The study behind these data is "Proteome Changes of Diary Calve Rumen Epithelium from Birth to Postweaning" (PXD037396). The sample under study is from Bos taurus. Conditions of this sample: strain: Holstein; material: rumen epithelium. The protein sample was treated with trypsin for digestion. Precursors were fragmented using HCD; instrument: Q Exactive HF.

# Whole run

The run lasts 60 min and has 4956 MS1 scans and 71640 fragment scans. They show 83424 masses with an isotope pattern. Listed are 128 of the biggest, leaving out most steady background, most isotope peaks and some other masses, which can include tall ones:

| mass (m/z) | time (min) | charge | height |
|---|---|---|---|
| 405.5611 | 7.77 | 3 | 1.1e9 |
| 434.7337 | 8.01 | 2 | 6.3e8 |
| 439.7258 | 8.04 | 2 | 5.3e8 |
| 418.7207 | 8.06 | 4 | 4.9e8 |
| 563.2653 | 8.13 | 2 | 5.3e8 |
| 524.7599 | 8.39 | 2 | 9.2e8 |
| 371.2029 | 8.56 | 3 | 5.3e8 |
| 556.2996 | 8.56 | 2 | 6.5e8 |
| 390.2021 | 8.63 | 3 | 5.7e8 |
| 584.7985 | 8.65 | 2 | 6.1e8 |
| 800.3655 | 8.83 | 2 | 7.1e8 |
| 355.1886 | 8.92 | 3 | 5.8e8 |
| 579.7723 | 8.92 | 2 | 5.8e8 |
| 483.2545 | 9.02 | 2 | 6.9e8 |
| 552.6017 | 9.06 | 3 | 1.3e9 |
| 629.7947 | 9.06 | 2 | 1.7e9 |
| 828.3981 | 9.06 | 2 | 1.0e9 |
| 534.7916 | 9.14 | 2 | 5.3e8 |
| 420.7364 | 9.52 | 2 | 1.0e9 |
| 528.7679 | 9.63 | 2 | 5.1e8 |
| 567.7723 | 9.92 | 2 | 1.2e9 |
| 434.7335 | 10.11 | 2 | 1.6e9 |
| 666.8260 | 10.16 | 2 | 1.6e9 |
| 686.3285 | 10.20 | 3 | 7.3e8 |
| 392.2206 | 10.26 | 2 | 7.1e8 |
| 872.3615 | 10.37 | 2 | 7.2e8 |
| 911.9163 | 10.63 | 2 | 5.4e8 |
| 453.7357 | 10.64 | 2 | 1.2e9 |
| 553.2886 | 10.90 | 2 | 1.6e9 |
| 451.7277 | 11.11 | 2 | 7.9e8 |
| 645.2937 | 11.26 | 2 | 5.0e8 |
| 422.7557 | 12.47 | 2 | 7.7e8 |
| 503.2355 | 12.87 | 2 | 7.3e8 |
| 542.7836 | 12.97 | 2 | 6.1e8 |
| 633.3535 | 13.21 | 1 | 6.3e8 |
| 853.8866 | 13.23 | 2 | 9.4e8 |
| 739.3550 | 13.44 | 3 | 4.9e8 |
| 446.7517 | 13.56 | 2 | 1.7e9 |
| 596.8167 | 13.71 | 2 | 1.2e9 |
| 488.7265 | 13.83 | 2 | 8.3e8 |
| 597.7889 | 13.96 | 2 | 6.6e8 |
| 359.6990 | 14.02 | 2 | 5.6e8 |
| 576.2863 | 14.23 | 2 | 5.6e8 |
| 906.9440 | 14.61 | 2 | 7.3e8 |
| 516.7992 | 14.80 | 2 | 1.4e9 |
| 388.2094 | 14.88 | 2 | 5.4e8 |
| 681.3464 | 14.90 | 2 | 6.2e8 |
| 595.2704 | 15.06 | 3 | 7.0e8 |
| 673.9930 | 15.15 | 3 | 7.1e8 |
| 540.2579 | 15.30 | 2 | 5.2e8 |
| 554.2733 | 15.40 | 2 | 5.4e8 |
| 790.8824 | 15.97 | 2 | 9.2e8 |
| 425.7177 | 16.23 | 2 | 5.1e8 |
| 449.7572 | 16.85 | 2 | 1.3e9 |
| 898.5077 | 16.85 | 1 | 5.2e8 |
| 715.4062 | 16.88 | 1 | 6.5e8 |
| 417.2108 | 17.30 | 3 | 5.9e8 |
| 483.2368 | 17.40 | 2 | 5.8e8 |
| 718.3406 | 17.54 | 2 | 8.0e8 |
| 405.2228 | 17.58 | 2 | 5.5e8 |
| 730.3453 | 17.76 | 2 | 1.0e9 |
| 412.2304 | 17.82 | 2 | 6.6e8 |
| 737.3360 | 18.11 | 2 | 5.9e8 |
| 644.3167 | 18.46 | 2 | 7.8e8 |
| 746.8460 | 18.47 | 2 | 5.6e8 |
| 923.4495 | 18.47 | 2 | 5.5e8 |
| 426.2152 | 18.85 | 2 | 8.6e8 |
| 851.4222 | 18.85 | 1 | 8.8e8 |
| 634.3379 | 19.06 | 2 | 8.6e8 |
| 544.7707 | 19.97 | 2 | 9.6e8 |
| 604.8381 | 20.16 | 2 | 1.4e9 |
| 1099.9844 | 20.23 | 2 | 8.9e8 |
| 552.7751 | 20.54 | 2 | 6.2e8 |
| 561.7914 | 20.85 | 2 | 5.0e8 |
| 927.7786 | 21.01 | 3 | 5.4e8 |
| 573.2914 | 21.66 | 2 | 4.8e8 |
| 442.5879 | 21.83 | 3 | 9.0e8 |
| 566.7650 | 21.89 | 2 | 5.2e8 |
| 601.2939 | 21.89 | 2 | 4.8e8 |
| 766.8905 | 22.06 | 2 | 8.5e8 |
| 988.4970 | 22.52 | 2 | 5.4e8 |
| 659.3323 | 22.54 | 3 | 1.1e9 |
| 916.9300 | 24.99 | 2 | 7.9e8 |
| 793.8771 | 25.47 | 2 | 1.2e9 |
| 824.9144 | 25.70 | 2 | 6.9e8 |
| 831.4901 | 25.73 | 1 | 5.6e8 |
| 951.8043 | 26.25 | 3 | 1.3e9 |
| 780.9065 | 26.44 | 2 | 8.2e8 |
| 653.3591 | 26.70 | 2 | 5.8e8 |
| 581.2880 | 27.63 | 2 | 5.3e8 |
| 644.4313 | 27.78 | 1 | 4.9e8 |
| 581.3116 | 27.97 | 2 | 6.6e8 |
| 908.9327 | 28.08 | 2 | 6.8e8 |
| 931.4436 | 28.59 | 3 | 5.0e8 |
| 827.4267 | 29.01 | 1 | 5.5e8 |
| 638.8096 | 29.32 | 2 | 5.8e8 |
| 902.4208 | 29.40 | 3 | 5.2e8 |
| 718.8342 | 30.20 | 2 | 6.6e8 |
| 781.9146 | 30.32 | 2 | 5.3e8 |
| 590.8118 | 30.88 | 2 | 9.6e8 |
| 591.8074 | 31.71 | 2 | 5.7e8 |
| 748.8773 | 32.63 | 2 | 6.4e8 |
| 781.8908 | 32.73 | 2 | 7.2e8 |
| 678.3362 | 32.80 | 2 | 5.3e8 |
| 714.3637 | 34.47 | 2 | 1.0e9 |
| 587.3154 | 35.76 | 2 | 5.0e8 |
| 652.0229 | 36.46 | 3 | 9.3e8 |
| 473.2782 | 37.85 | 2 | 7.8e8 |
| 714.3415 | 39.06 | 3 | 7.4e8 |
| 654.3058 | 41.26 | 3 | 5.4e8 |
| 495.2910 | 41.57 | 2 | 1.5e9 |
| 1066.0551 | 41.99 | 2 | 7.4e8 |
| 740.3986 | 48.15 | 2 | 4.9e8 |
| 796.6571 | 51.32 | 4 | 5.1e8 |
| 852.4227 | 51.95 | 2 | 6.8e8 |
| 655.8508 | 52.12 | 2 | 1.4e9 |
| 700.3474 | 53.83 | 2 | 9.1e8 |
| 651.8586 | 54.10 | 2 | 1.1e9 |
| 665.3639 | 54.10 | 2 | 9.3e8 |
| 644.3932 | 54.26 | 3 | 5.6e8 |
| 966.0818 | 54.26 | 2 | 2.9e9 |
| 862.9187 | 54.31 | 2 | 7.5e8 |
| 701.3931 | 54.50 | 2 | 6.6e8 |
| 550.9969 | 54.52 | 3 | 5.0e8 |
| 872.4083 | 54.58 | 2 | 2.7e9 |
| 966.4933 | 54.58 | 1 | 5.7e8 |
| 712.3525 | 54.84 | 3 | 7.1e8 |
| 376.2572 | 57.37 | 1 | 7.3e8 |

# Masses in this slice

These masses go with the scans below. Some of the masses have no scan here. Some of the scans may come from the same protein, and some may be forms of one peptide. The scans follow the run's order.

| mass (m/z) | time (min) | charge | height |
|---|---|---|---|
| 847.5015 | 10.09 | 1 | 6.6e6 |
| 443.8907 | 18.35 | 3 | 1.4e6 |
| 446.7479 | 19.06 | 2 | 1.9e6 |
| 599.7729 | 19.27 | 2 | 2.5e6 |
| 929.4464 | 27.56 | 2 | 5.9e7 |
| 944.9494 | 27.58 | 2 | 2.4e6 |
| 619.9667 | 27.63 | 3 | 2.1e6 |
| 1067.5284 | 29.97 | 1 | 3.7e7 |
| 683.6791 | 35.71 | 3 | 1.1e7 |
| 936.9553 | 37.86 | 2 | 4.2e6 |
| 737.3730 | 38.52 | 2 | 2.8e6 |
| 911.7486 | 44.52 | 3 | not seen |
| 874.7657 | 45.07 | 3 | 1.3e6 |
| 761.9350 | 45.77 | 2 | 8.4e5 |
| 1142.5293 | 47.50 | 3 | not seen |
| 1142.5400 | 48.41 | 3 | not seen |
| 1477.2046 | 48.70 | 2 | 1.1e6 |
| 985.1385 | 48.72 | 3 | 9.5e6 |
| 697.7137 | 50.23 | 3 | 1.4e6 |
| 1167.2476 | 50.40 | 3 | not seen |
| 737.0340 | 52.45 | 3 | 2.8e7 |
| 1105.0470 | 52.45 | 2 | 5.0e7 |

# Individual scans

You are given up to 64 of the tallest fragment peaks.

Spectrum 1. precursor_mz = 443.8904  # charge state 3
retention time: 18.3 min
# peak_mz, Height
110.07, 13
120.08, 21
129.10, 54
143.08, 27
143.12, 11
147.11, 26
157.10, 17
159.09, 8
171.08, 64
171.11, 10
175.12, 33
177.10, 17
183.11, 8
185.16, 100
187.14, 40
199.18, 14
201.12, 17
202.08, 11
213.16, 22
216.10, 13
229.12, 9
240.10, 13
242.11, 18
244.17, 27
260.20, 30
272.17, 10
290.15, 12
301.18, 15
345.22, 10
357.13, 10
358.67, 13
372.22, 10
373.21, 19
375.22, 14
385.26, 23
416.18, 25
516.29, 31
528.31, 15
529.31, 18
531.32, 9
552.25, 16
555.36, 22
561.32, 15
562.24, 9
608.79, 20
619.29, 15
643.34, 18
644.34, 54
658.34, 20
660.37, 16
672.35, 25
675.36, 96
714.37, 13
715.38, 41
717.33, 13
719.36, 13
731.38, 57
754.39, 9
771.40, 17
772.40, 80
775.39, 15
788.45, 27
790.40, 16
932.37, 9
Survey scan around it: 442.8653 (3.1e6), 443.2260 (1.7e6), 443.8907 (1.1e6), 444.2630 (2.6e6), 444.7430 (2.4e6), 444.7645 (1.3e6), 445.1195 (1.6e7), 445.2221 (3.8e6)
Best match: LLDRDPC[Carbamidomethyl]DAVR
Match probability: 90%
Ion assignments: y1 = 175.12, a2 = 199.18, y3 = 345.22, y9++ = 552.25, y10++ = 608.79, y6 = 717.33

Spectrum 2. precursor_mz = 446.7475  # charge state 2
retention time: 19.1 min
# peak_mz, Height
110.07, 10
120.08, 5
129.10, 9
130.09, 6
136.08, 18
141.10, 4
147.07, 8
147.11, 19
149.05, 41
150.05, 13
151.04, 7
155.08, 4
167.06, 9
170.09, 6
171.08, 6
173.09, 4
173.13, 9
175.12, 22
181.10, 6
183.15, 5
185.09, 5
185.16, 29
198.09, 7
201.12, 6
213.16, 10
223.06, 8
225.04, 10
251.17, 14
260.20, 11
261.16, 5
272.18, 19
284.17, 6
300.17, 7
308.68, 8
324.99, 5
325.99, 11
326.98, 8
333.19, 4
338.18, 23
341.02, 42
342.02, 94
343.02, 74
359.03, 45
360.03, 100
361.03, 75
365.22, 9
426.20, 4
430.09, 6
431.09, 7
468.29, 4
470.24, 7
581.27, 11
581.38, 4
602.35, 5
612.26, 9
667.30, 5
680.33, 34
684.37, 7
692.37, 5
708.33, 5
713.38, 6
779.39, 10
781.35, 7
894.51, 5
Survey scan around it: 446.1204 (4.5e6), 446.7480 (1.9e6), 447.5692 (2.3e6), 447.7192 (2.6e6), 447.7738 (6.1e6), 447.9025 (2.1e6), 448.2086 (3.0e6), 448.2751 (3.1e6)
Best match: LVVQDYR
Match probability: 98%
Ion assignments: Y immonium = 136.08, y1 = 175.12, a2 = 185.16, b2 = 213.16, y2 = 338.18, y4 = 581.27, y5 = 680.33, y6 = 779.39

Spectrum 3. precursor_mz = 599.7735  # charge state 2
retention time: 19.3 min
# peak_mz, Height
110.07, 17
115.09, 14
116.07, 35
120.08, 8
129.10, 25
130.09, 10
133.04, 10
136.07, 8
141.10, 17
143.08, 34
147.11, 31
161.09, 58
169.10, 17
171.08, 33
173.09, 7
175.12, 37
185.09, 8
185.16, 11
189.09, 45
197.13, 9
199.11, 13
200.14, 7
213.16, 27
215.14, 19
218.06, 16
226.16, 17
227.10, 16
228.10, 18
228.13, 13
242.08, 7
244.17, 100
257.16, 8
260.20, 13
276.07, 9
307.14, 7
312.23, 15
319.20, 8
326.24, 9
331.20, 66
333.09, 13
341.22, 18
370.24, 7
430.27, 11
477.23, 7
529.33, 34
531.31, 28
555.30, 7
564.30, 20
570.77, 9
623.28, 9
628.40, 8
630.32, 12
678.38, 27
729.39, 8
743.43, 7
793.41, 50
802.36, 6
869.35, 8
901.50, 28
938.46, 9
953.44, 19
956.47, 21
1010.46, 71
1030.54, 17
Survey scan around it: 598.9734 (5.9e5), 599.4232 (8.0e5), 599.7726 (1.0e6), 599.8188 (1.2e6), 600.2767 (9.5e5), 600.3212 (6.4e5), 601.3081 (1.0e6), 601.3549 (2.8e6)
Best match: STGC[Carbamidomethyl]DFTVSPK
Match probability: 99%
Ion assignments: F immonium = 120.08, y1-H2O = 129.10, y1-NH3 = 130.09, C(cam) immonium = 133.04, y1 = 147.11, a2 = 161.09, b2-H2O = 171.08, internal-SP = 185.09, b2 = 189.09, internal-GC[Carbamidomethyl] = 218.06, y2-H2O = 226.16, b3-H2O = 228.10, y2 = 244.17, internal-C[Carbamidomethyl]D = 276.07, y3 = 331.20, internal-GC[Carbamidomethyl]D = 333.09, y4 = 430.27, y8++ = 477.23, y5 = 531.31, y6 = 678.38, y7 = 793.41, y8 = 953.44, y9 = 1010.46
Probable second peptide in the scan: APEGTDVPLTAK (2+), giving b2 = 169.10, y3 = 319.20, y5 = 529.33, y6 = 628.40, y7 = 743.43, y9 = 901.50, y10 = 1030.54

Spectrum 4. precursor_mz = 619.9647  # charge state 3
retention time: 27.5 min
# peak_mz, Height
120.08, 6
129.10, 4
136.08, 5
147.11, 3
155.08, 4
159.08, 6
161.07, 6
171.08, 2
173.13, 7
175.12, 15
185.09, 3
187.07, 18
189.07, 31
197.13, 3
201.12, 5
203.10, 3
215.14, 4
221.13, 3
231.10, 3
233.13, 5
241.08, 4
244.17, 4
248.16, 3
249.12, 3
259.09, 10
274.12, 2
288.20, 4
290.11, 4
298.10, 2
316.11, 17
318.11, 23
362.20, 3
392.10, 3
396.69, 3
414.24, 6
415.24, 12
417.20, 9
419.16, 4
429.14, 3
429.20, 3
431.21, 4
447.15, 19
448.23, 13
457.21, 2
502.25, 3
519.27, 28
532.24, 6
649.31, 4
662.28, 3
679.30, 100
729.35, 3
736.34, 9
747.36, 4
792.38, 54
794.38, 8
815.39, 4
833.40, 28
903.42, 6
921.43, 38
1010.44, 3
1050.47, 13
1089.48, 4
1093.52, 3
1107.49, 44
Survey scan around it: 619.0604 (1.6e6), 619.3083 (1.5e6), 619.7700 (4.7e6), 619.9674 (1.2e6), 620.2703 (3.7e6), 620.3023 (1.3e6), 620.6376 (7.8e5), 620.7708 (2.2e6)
Best match: VTFTASTGPYPSESANTK
Match probability: 90%
Ion assignments: F immonium = 120.08, y1-H2O = 129.10, Y immonium = 136.08, y1 = 147.11, a2 = 173.13, b2 = 201.12, y2 = 248.16, y3 = 362.20, y8++ = 417.20, y6 = 649.31, y7 = 736.34, b8-H2O = 747.36, y8-H2O = 815.39, y8 = 833.40, y10 = 1093.52
Probable second peptide in the scan: MGEEIC[Carbamidomethyl]AC[Carbamidomethyl]IR (2+), giving y1 = 175.12, b2 = 189.07, y2 = 288.20, b3 = 318.11, b4 = 447.15, y3 = 448.23, y4 = 519.27, y5 = 679.30, y6 = 792.38, y7 = 921.43, y8 = 1050.47, y9 = 1107.49

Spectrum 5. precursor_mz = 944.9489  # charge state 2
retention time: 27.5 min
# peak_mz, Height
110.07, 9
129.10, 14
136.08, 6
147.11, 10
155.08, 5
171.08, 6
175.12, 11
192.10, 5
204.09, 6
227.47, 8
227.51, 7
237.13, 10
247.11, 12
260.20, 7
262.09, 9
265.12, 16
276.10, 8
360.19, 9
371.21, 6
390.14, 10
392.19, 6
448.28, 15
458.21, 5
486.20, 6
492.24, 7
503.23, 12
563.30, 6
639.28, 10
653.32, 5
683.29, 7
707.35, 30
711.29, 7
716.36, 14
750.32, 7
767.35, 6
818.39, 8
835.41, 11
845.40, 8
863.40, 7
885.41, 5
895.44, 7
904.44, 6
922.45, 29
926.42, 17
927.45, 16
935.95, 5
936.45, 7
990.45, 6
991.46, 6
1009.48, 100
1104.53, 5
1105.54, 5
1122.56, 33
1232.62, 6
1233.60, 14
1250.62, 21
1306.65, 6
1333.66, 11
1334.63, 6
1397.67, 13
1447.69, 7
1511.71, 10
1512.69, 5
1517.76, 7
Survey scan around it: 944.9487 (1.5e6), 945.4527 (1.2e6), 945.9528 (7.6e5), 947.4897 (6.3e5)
Best match: YTLNM[Oxidation]QISSQGSDSTLK
Match probability: 99%
Ion assignments: y1-H2O = 129.10, Y immonium = 136.08, y1 = 147.11, a2 = 237.13, b2-H2O = 247.11, y2 = 260.20, internal-NM[Oxidation] = 262.09, b2 = 265.12, internal-M[Oxidation]Q = 276.10, b3-H2O = 360.19, internal-NM[Oxidation]Q = 390.14, y4 = 448.28, b4 = 492.24, internal-LNM[Oxidation]Q = 503.23, y5 = 563.30, b5 = 639.28, y7 = 707.35, b6-NH3 = 750.32, b6 = 767.35, y8-NH3 = 818.39, y8 = 835.41, b7-NH3 = 863.40, y9-H2O = 904.44, y9 = 922.45, p-H2O++ = 935.95, p-NH3++ = 936.45, y10-H2O = 991.46, y10 = 1009.48, y11-H2O = 1104.53, y11-NH3 = 1105.54, y11 = 1122.56, y12-H2O = 1232.62, y12-NH3 = 1233.60, y12 = 1250.62, y13-CH4SO = 1333.66, y13 = 1397.67, y14-CH4SO = 1447.69, y14 = 1511.71

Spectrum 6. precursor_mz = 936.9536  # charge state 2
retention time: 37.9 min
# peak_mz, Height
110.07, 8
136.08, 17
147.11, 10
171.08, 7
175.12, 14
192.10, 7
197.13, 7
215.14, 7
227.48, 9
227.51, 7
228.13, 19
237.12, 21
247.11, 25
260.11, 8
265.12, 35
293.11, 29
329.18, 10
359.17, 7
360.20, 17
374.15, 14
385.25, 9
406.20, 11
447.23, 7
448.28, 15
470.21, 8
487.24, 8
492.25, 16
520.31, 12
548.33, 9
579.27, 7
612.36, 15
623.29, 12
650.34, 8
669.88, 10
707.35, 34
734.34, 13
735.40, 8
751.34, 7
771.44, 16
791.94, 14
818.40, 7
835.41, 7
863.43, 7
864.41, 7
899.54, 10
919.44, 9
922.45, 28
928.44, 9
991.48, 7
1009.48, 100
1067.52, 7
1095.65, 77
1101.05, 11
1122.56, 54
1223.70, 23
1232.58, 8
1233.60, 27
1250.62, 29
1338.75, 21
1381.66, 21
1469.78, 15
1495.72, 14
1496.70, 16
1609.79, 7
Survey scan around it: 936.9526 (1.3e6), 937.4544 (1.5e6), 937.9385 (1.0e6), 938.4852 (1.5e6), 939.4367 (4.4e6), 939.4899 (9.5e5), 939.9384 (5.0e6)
Relative to scan 5, the neutral mass is about 15.99 Da lighter. Shared peaks include that scan's y1, y4, y7, y8, y9, y10, y11 and y12. Moved by the same mass: scan 5's b5 to 623.29, b6 to 751.34, y13 to 1381.66, y14 to 1495.72.
Best match: YTLNMQISSQGSDSTLK
Match probability: 99%
Ion assignments: Y immonium = 136.08, y1 = 147.11, internal-TL-H2O = 197.13, internal-TL = 215.14, internal-LN = 228.13, a2 = 237.12, b2-H2O = 247.11, internal-MQ = 260.11, b2 = 265.12, internal-TLN = 329.18, internal-LNM = 359.17, b3-H2O = 360.20, internal-NMQ = 374.15, y4 = 448.28, internal-LNMQ = 487.24, b4 = 492.25, b5 = 623.29, y6 = 650.34, y7 = 707.35, b6 = 751.34, y8-NH3 = 818.40, y8 = 835.41, b7 = 864.41, y9 = 922.45, p-NH3++ = 928.44, y10-H2O = 991.48, y10 = 1009.48, y11 = 1122.56, y12-NH3 = 1233.60, y12 = 1250.62, y13 = 1381.66, y14 = 1495.72

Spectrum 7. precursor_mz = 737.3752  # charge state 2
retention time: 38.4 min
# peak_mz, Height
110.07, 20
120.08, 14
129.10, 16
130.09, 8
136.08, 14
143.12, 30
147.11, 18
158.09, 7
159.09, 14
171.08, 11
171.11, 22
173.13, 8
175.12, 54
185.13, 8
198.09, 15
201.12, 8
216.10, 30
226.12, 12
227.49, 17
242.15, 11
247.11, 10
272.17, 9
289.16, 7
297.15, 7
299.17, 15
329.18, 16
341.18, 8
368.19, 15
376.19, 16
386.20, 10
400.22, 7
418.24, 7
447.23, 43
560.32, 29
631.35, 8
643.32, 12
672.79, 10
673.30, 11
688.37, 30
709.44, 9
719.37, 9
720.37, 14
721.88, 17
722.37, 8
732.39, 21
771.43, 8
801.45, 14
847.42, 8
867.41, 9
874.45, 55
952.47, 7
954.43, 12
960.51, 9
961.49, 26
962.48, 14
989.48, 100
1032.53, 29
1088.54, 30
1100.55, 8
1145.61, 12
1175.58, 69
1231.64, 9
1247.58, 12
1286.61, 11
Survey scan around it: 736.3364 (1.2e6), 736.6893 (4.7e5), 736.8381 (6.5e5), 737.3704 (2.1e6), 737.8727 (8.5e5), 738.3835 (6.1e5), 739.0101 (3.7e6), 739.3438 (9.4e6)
Best match: GLQSVDWQIASNR
Match probability: 99%
Ion assignments: a2 = 143.12, y1-NH3 = 158.09, W immonium = 159.09, b2 = 171.11, y1 = 175.12, internal-IA = 185.13, internal-QS-H2O = 198.09, internal-QS = 216.10, y2 = 289.16, b3 = 299.17, internal-LQS = 329.18, b4-H2O = 368.19, y3 = 376.19, b4 = 386.20, internal-QIAS = 400.22, y4 = 447.23, y5 = 560.32, y11-H2O++ = 643.32, y6 = 688.37, y7 = 874.45, y8 = 989.48, y9 = 1088.54, y10 = 1175.58, y11-NH3 = 1286.61

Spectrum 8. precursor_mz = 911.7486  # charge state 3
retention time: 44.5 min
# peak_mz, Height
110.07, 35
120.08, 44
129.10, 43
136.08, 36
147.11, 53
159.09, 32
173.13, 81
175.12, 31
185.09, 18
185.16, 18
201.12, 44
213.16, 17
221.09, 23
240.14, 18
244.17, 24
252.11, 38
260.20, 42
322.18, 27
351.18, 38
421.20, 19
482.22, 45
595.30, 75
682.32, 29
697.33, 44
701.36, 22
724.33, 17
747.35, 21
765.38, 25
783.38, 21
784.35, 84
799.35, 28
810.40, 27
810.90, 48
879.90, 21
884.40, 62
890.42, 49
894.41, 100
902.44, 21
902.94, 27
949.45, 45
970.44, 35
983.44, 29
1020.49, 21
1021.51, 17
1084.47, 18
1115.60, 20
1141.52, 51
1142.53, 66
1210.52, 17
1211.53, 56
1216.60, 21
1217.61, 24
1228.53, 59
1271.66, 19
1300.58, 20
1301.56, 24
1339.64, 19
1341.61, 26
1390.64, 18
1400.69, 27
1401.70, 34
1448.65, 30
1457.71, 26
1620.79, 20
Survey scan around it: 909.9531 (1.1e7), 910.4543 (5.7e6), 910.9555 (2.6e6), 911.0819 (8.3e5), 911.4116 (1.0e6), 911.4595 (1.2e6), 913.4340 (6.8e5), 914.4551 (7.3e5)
Best match: VLSAM[Oxidation]IN[Deamidated]GNDDSGVISGNWSGSYTGGR isolated at M+2
Match probability: 70%
Other contenders: VLSAM[Oxidation]INGN[Deamidated]DDSGVISGNWSGSYTGGR isolated at M+2 15%
Ion assignments (top candidate): Y immonium = 136.08, W immonium = 159.09, y1 = 175.12, a2 = 185.16, b2 = 213.16, y7 = 697.33, y8 = 784.35, y9 = 970.44, y10 = 1084.47, y11 = 1141.52, y11 isotope = 1142.53, y12-H2O = 1210.52, y12-H2O isotope = 1211.53, y12 = 1228.53, y13 = 1341.61, b14 = 1390.64

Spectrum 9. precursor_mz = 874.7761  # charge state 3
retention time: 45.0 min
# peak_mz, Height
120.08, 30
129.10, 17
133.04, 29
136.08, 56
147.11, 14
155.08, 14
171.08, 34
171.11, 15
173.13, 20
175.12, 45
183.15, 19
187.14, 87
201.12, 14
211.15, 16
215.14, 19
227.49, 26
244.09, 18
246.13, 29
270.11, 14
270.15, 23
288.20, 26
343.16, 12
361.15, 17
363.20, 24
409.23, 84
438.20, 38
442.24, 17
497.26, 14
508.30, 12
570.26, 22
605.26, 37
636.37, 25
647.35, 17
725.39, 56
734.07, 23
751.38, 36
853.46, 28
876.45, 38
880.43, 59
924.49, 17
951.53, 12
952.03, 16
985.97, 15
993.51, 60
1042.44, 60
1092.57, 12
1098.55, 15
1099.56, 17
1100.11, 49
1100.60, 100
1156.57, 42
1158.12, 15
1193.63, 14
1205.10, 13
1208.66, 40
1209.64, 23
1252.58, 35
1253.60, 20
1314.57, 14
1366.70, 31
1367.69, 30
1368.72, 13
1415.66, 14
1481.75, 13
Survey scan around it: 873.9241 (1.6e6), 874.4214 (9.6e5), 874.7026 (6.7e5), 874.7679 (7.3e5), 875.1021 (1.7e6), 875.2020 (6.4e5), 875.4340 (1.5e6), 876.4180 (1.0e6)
Best match: TIPDGPAPTYQDPLYLEDQVPHR
Match probability: 90%
Ion assignments: Y immonium = 136.08, y1 = 175.12, a2 = 187.14, b2 = 215.14, internal-PDG = 270.11, internal-APT = 270.15, y3 = 409.23, internal-PDGPA = 438.20, y8++ = 497.26, y4 = 508.30, internal-PTYQD = 605.26, y5 = 636.37, y6 = 751.38, y7 = 880.43, y16++ = 985.97, y8 = 993.51, y19++ = 1098.55, y9 = 1156.57, y11 = 1366.70, y12 = 1481.75

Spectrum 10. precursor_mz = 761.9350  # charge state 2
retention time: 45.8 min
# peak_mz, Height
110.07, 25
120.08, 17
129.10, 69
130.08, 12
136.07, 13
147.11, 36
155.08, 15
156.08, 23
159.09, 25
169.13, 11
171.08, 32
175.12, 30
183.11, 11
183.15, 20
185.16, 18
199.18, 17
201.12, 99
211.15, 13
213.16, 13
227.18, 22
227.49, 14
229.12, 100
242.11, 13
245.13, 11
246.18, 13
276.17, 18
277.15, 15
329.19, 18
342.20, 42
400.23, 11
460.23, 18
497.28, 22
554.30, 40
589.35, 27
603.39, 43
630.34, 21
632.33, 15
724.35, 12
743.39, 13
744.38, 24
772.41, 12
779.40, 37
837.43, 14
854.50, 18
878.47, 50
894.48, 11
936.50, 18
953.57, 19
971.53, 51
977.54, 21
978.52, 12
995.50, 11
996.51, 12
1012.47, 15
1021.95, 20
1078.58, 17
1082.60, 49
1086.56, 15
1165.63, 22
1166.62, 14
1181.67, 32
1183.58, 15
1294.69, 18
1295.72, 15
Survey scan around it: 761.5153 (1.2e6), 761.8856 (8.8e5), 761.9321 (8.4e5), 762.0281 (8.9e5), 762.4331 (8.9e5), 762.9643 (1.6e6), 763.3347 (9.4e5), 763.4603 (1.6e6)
Best match: DILVEVNHPFIVK
Match probability: 99%
Ion assignments: H immonium = 110.07, F immonium = 120.08, y1-H2O = 129.10, y1-NH3 = 130.08, y1 = 147.11, a2 = 201.12, b2 = 229.12, y2 = 246.18, b3 = 342.20, y5 = 603.39, b11-H2O++ = 630.34, y7 = 854.50, y8 = 953.57, y9 = 1082.60, y10 = 1181.67
Probable second peptide in the scan: LDESTVVFNTLER (2+), giving y1 = 175.12, y5 = 632.33, y6 = 779.40, y7 = 878.47, y8 = 977.54, y9 = 1078.58, y10 = 1165.63

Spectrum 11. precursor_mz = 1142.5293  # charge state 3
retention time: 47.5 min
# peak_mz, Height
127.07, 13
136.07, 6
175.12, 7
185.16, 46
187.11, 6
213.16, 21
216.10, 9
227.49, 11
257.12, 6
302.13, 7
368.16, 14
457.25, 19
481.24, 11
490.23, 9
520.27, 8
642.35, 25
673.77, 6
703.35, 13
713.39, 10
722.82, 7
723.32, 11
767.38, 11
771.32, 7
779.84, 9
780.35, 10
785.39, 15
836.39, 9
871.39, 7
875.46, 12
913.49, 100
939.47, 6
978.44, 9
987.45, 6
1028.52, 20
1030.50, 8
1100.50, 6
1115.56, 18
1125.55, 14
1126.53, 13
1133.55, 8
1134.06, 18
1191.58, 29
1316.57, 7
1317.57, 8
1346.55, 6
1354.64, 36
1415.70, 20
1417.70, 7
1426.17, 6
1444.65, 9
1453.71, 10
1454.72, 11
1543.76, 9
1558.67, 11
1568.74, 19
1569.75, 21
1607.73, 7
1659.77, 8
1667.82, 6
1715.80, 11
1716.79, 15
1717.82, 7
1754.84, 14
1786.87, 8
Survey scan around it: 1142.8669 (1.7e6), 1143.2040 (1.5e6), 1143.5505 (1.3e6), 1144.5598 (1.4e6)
Best match: VITNFN[Deamidated]SAHDTDQNLSVDVYYDPLGRPMDK
Match probability: 65%
Other contenders: VITN[Deamidated]FNSAHDTDQNLSVDVYYDPLGRPMDK 30%
The doubt is over which residue is modified.
Ion assignments (top candidate): Y immonium = 136.07, a2 = 185.16, internal-SV = 187.11, b2 = 213.16, internal-TN = 216.10, internal-SVD = 302.13, y8++ = 457.25, y4 = 490.23, y6 = 703.35, b13++ = 722.82, b13++ isotope = 723.32, b14-NH3++ = 771.32, b14++ = 779.84, b14++ isotope = 780.35, b15++ = 836.39, b16-NH3++ = 871.39, y8 = 913.49, b18-NH3++ = 978.44, y9 = 1028.52, b10 = 1100.50, y10 = 1191.58, b12 = 1316.57, b12 isotope = 1317.57, y11 = 1354.64, b13 = 1444.65, y12 = 1453.71, y12 isotope = 1454.72, b14 = 1558.67, y13 = 1568.74, y13 isotope = 1569.75, y14 = 1667.82, y15 = 1754.84

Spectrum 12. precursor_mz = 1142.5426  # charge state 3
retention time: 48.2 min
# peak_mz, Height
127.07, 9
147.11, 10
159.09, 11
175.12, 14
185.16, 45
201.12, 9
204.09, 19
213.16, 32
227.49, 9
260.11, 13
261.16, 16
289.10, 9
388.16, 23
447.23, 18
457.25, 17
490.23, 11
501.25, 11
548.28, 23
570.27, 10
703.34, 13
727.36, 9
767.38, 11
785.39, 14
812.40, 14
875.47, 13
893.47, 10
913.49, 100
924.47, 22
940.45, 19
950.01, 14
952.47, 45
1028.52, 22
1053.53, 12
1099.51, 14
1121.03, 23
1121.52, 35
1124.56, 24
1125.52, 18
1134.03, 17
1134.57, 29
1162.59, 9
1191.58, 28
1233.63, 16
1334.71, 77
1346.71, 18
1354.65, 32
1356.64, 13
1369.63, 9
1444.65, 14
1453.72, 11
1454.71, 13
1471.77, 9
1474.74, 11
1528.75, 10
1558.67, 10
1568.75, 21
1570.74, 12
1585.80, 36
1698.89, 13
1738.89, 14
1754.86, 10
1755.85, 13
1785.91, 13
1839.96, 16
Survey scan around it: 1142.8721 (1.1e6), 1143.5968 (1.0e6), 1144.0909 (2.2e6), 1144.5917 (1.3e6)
Best match: VITNFNSAHDTDQN[Deamidated]LSVDVYYDPLGRPMDK
Match probability: 25%
Other contenders: VITNFNSAHDTDQNLSVDVYYDPLGRPMDK isolated at M+1 25%; VITNFNSAHDTDQ[Deamidated]NLSVDVYYDPLGRPMDK 15%; VITN[Deamidated]FNSAHDTDQNLSVDVYYDPLGRPMDK 10%
Ion assignments (top candidate): y1 = 147.11, a2 = 185.16, b2 = 213.16, y8++ = 457.25, y4 = 490.23, y6 = 703.34, y12++ = 727.36, y8 = 913.49, y9 = 1028.52, b10 = 1099.51, y10 = 1191.58, y11 = 1354.65, y12 = 1453.72, b14 = 1558.67, y13 = 1568.75, y15 = 1754.86, y15 isotope = 1755.85

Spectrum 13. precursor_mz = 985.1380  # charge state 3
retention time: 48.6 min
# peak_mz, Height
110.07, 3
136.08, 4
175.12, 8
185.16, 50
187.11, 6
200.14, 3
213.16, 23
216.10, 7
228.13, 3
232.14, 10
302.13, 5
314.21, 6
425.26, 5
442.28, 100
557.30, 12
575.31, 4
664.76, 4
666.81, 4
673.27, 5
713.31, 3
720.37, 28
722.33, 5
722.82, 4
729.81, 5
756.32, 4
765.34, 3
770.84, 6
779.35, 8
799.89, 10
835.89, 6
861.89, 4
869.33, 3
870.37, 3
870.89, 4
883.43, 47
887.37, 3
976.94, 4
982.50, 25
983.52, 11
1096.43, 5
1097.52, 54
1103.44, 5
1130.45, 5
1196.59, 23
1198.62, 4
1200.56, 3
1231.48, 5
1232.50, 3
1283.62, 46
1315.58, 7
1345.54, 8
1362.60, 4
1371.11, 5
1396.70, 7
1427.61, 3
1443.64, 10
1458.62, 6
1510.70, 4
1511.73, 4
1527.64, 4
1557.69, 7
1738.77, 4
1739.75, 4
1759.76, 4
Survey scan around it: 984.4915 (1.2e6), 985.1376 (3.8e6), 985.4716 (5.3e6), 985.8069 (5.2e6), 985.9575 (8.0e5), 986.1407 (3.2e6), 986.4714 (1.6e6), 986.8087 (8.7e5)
Best match: VITNFNSAHDTDQNLSVDVYYDPLGR
Match probability: 99%
Ion assignments: H immonium = 110.07, Y immonium = 136.08, y1 = 175.12, a2 = 185.16, internal-SV = 187.11, internal-NL-CO = 200.14, b2 = 213.16, internal-TN = 216.10, internal-NL = 228.13, y2 = 232.14, internal-SVD = 302.13, b3 = 314.21, y4 = 442.28, y5 = 557.30, b5 = 575.31, b13-H2O++ = 713.31, y6 = 720.37, b13++ = 722.33, b14-NH3++ = 770.84, b14++ = 779.35, b15++ = 835.89, b16-NH3++ = 870.89, y7 = 883.43, y17-NH3++ = 976.94, y8 = 982.50, y9 = 1097.52, y10 = 1196.59, b11 = 1200.56, y11 = 1283.62, b12 = 1315.58, y24-NH3++ = 1362.60, y24++ = 1371.11, y12 = 1396.70, b13 = 1443.64, b14 = 1557.69

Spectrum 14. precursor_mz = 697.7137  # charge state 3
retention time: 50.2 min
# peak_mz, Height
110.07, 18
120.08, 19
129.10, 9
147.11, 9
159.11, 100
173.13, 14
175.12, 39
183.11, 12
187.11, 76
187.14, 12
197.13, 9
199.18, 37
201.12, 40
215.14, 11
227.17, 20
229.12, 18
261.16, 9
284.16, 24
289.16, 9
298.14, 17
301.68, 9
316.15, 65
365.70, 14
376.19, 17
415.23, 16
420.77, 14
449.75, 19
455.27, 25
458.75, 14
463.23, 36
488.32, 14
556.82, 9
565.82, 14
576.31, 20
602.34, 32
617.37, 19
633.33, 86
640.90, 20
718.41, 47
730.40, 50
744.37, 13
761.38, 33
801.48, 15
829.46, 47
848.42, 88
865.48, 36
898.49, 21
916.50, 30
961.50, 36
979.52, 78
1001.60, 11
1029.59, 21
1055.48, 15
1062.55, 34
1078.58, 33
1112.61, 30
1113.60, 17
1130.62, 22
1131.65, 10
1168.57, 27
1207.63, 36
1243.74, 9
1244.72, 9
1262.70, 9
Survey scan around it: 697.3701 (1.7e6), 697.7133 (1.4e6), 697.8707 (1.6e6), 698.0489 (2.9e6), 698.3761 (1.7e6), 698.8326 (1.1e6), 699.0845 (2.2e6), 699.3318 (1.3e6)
Best match: RGQLFQVSLTLSQGLSSGGR
Match probability: 99%
Ion assignments: F immonium = 120.08, internal-SL-CO = 173.13, y1 = 175.12, internal-SL-H2O = 183.11, internal-LT-CO = 187.14, internal-LT-H2O = 197.13, internal-SL = 201.12, internal-LT = 215.14, internal-LF = 261.16, y3 = 289.16, b5++ = 301.68, b6++ = 365.70, y4 = 376.19, b8-H2O++ = 449.75, b4 = 455.27, b8++ = 458.75, y5 = 463.23, b10-H2O++ = 556.82, b10++ = 565.82, y6 = 576.31, b5 = 602.34, y7 = 633.33, b6 = 730.40, y8-NH3 = 744.37, y8 = 761.38, a7 = 801.48, b7 = 829.46, y9 = 848.42, b8-H2O = 898.49, b8 = 916.50, y10 = 961.50, b9 = 1029.59, y11 = 1062.55, b10-H2O = 1112.61, b10-NH3 = 1113.60, b10 = 1130.62
Probable second peptide in the scan: SVEVNFTESLLR (2+), giving b2 = 187.11, b3 = 316.15, y6 = 718.41, y7 = 865.48, y8 = 979.52, y9 = 1078.58, y10 = 1207.63

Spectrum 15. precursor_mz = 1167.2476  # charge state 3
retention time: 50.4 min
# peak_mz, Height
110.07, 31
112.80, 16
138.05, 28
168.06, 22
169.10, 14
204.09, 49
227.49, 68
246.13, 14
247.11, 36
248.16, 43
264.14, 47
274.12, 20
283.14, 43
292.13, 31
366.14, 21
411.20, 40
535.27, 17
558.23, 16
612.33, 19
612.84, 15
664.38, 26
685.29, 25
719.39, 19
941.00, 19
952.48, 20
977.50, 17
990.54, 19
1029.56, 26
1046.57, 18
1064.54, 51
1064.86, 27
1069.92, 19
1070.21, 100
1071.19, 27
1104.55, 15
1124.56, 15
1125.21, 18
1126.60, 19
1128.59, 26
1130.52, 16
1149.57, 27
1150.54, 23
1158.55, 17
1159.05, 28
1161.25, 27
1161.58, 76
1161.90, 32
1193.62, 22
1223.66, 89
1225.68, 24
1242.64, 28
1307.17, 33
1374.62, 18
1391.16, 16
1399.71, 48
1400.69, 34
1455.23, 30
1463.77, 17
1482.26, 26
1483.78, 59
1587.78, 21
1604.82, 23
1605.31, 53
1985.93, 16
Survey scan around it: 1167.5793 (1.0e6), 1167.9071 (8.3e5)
Best match: QYPANQGQEVEYLVTGTHPYPPGPGVALTADTK isolated at M+1
Match probability: 20%
Other contenders: QYPANQGQ[Deamidated]EVEYLVTGTHPYPPGPGVALTADTK 10%
Deamidation and a 13C precursor both add about 1 Da.
Ion assignments (top candidate): H immonium = 110.07, y2 = 248.16, a2 = 264.14, b2-H2O = 274.12, internal-PAN = 283.14, b2 = 292.13, internal-PANQ = 411.20, y5 = 535.27, y13++ = 612.33, b6-NH3 = 685.29, y7 = 719.39, y11 = 1029.56, y21++ = 1046.57, y12 = 1126.60, p-NH3+++ = 1161.25, p-NH3+++ isotope = 1161.58, y13 = 1223.66, y15 = 1483.78

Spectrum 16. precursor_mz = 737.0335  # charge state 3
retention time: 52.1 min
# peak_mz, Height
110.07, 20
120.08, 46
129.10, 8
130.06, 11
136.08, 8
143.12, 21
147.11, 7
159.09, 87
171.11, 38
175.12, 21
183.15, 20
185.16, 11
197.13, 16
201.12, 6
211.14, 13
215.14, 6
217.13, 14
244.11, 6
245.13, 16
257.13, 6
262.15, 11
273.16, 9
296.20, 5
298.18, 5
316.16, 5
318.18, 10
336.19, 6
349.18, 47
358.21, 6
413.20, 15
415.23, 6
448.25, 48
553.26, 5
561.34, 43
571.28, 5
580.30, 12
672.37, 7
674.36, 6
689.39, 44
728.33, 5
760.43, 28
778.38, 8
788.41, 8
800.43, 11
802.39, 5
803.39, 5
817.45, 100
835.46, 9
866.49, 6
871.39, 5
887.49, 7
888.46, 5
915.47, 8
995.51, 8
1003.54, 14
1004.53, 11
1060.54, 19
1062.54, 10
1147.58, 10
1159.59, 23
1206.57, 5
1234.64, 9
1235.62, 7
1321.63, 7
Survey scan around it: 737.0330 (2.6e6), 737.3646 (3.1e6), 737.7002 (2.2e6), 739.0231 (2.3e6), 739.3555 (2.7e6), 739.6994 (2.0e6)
Best match: AVFPLSN[Deamidated]GTSSSGWGAQLVSSR
Match probability: 90%
Ion assignments: F immonium = 120.08, a2 = 143.12, W immonium = 159.09, b2 = 171.11, y1 = 175.12, internal-PL-CO = 183.15, internal-LS = 201.12, internal-PL = 211.14, internal-GW = 244.11, y2-NH3 = 245.13, internal-GAQ = 257.13, y2 = 262.15, internal-PLS = 298.18, b3 = 318.18, y6-H2O++ = 336.19, y3 = 349.18, internal-FPL = 358.21, internal-PLSN[Deamidated] = 413.20, b4 = 415.23, y4 = 448.25, y5 = 561.34, y6-NH3 = 672.37, y6 = 689.39, y7 = 760.43, y8-NH3 = 800.43, y8 = 817.45, b9 = 888.46, y9 = 1003.54, y10 = 1060.54, y11 = 1147.58, b13 = 1206.57, y12 = 1234.64, y13 = 1321.63

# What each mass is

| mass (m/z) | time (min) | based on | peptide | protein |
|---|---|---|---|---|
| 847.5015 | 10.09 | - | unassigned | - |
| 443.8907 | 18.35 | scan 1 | LLDRDPC[Carbamidomethyl]DAVR | HSPBP1 |
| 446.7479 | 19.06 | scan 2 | LVVQDYR | CRYBG1 |
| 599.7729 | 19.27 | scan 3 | STGC[Carbamidomethyl]DFTVSPK | OXCT1 |
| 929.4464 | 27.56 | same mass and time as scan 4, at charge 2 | VTFTASTGPYPSESANTK | TGM3 |
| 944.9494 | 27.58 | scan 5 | YTLNM[Oxidation]QISSQGSDSTLK | TGM3 |
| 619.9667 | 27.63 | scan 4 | VTFTASTGPYPSESANTK | TGM3 |
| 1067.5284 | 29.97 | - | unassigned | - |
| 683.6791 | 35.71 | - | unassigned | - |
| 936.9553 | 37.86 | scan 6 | YTLNMQISSQGSDSTLK | TGM3 |
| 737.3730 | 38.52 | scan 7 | GLQSVDWQIASNR | TGM3 |
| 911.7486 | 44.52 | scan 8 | VLSAM[Oxidation]IN[Deamidated]GNDDSGVISGNWSGSYTGGR isolated at M+2 (uncertain) | TGM3 |
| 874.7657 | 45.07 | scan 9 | TIPDGPAPTYQDPLYLEDQVPHR | REEP4 |
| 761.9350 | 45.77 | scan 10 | DILVEVNHPFIVK | RPS6KA3 |
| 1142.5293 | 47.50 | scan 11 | VITNFN[Deamidated]SAHDTDQNLSVDVYYDPLGRPMDK (site uncertain) | TGM3 |
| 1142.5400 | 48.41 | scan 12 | VITNFNSAHDTDQN[Deamidated]LSVDVYYDPLGRPMDK (only a guess) | TGM3, if the peptide is right |
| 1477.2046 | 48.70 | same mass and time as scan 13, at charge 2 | VITNFNSAHDTDQNLSVDVYYDPLGR | TGM3 |
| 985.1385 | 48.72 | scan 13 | VITNFNSAHDTDQNLSVDVYYDPLGR | TGM3 |
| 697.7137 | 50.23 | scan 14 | RGQLFQVSLTLSQGLSSGGR | TGM3 |
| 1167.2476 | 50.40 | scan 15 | QYPANQGQEVEYLVTGTHPYPPGPGVALTADTK isolated at M+1 (only a guess) | PLRG1, if the peptide is right |
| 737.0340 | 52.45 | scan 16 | AVFPLSN[Deamidated]GTSSSGWGAQLVSSR | TGM3 |
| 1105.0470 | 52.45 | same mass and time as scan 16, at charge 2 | AVFPLSN[Deamidated]GTSSSGWGAQLVSSR | TGM3 |

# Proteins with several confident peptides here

- Scans 4, 5, 6, 7, 8, 11, 13, 14 and 16: 8 peptides of Protein-glutamine gamma-glutamyltransferase E (TGM3, A6QP57). These scans cover residues 3-15, 32-91, 110-126, 218-244 and 292-321 of its 691 residues. Scan 12 may belong here too.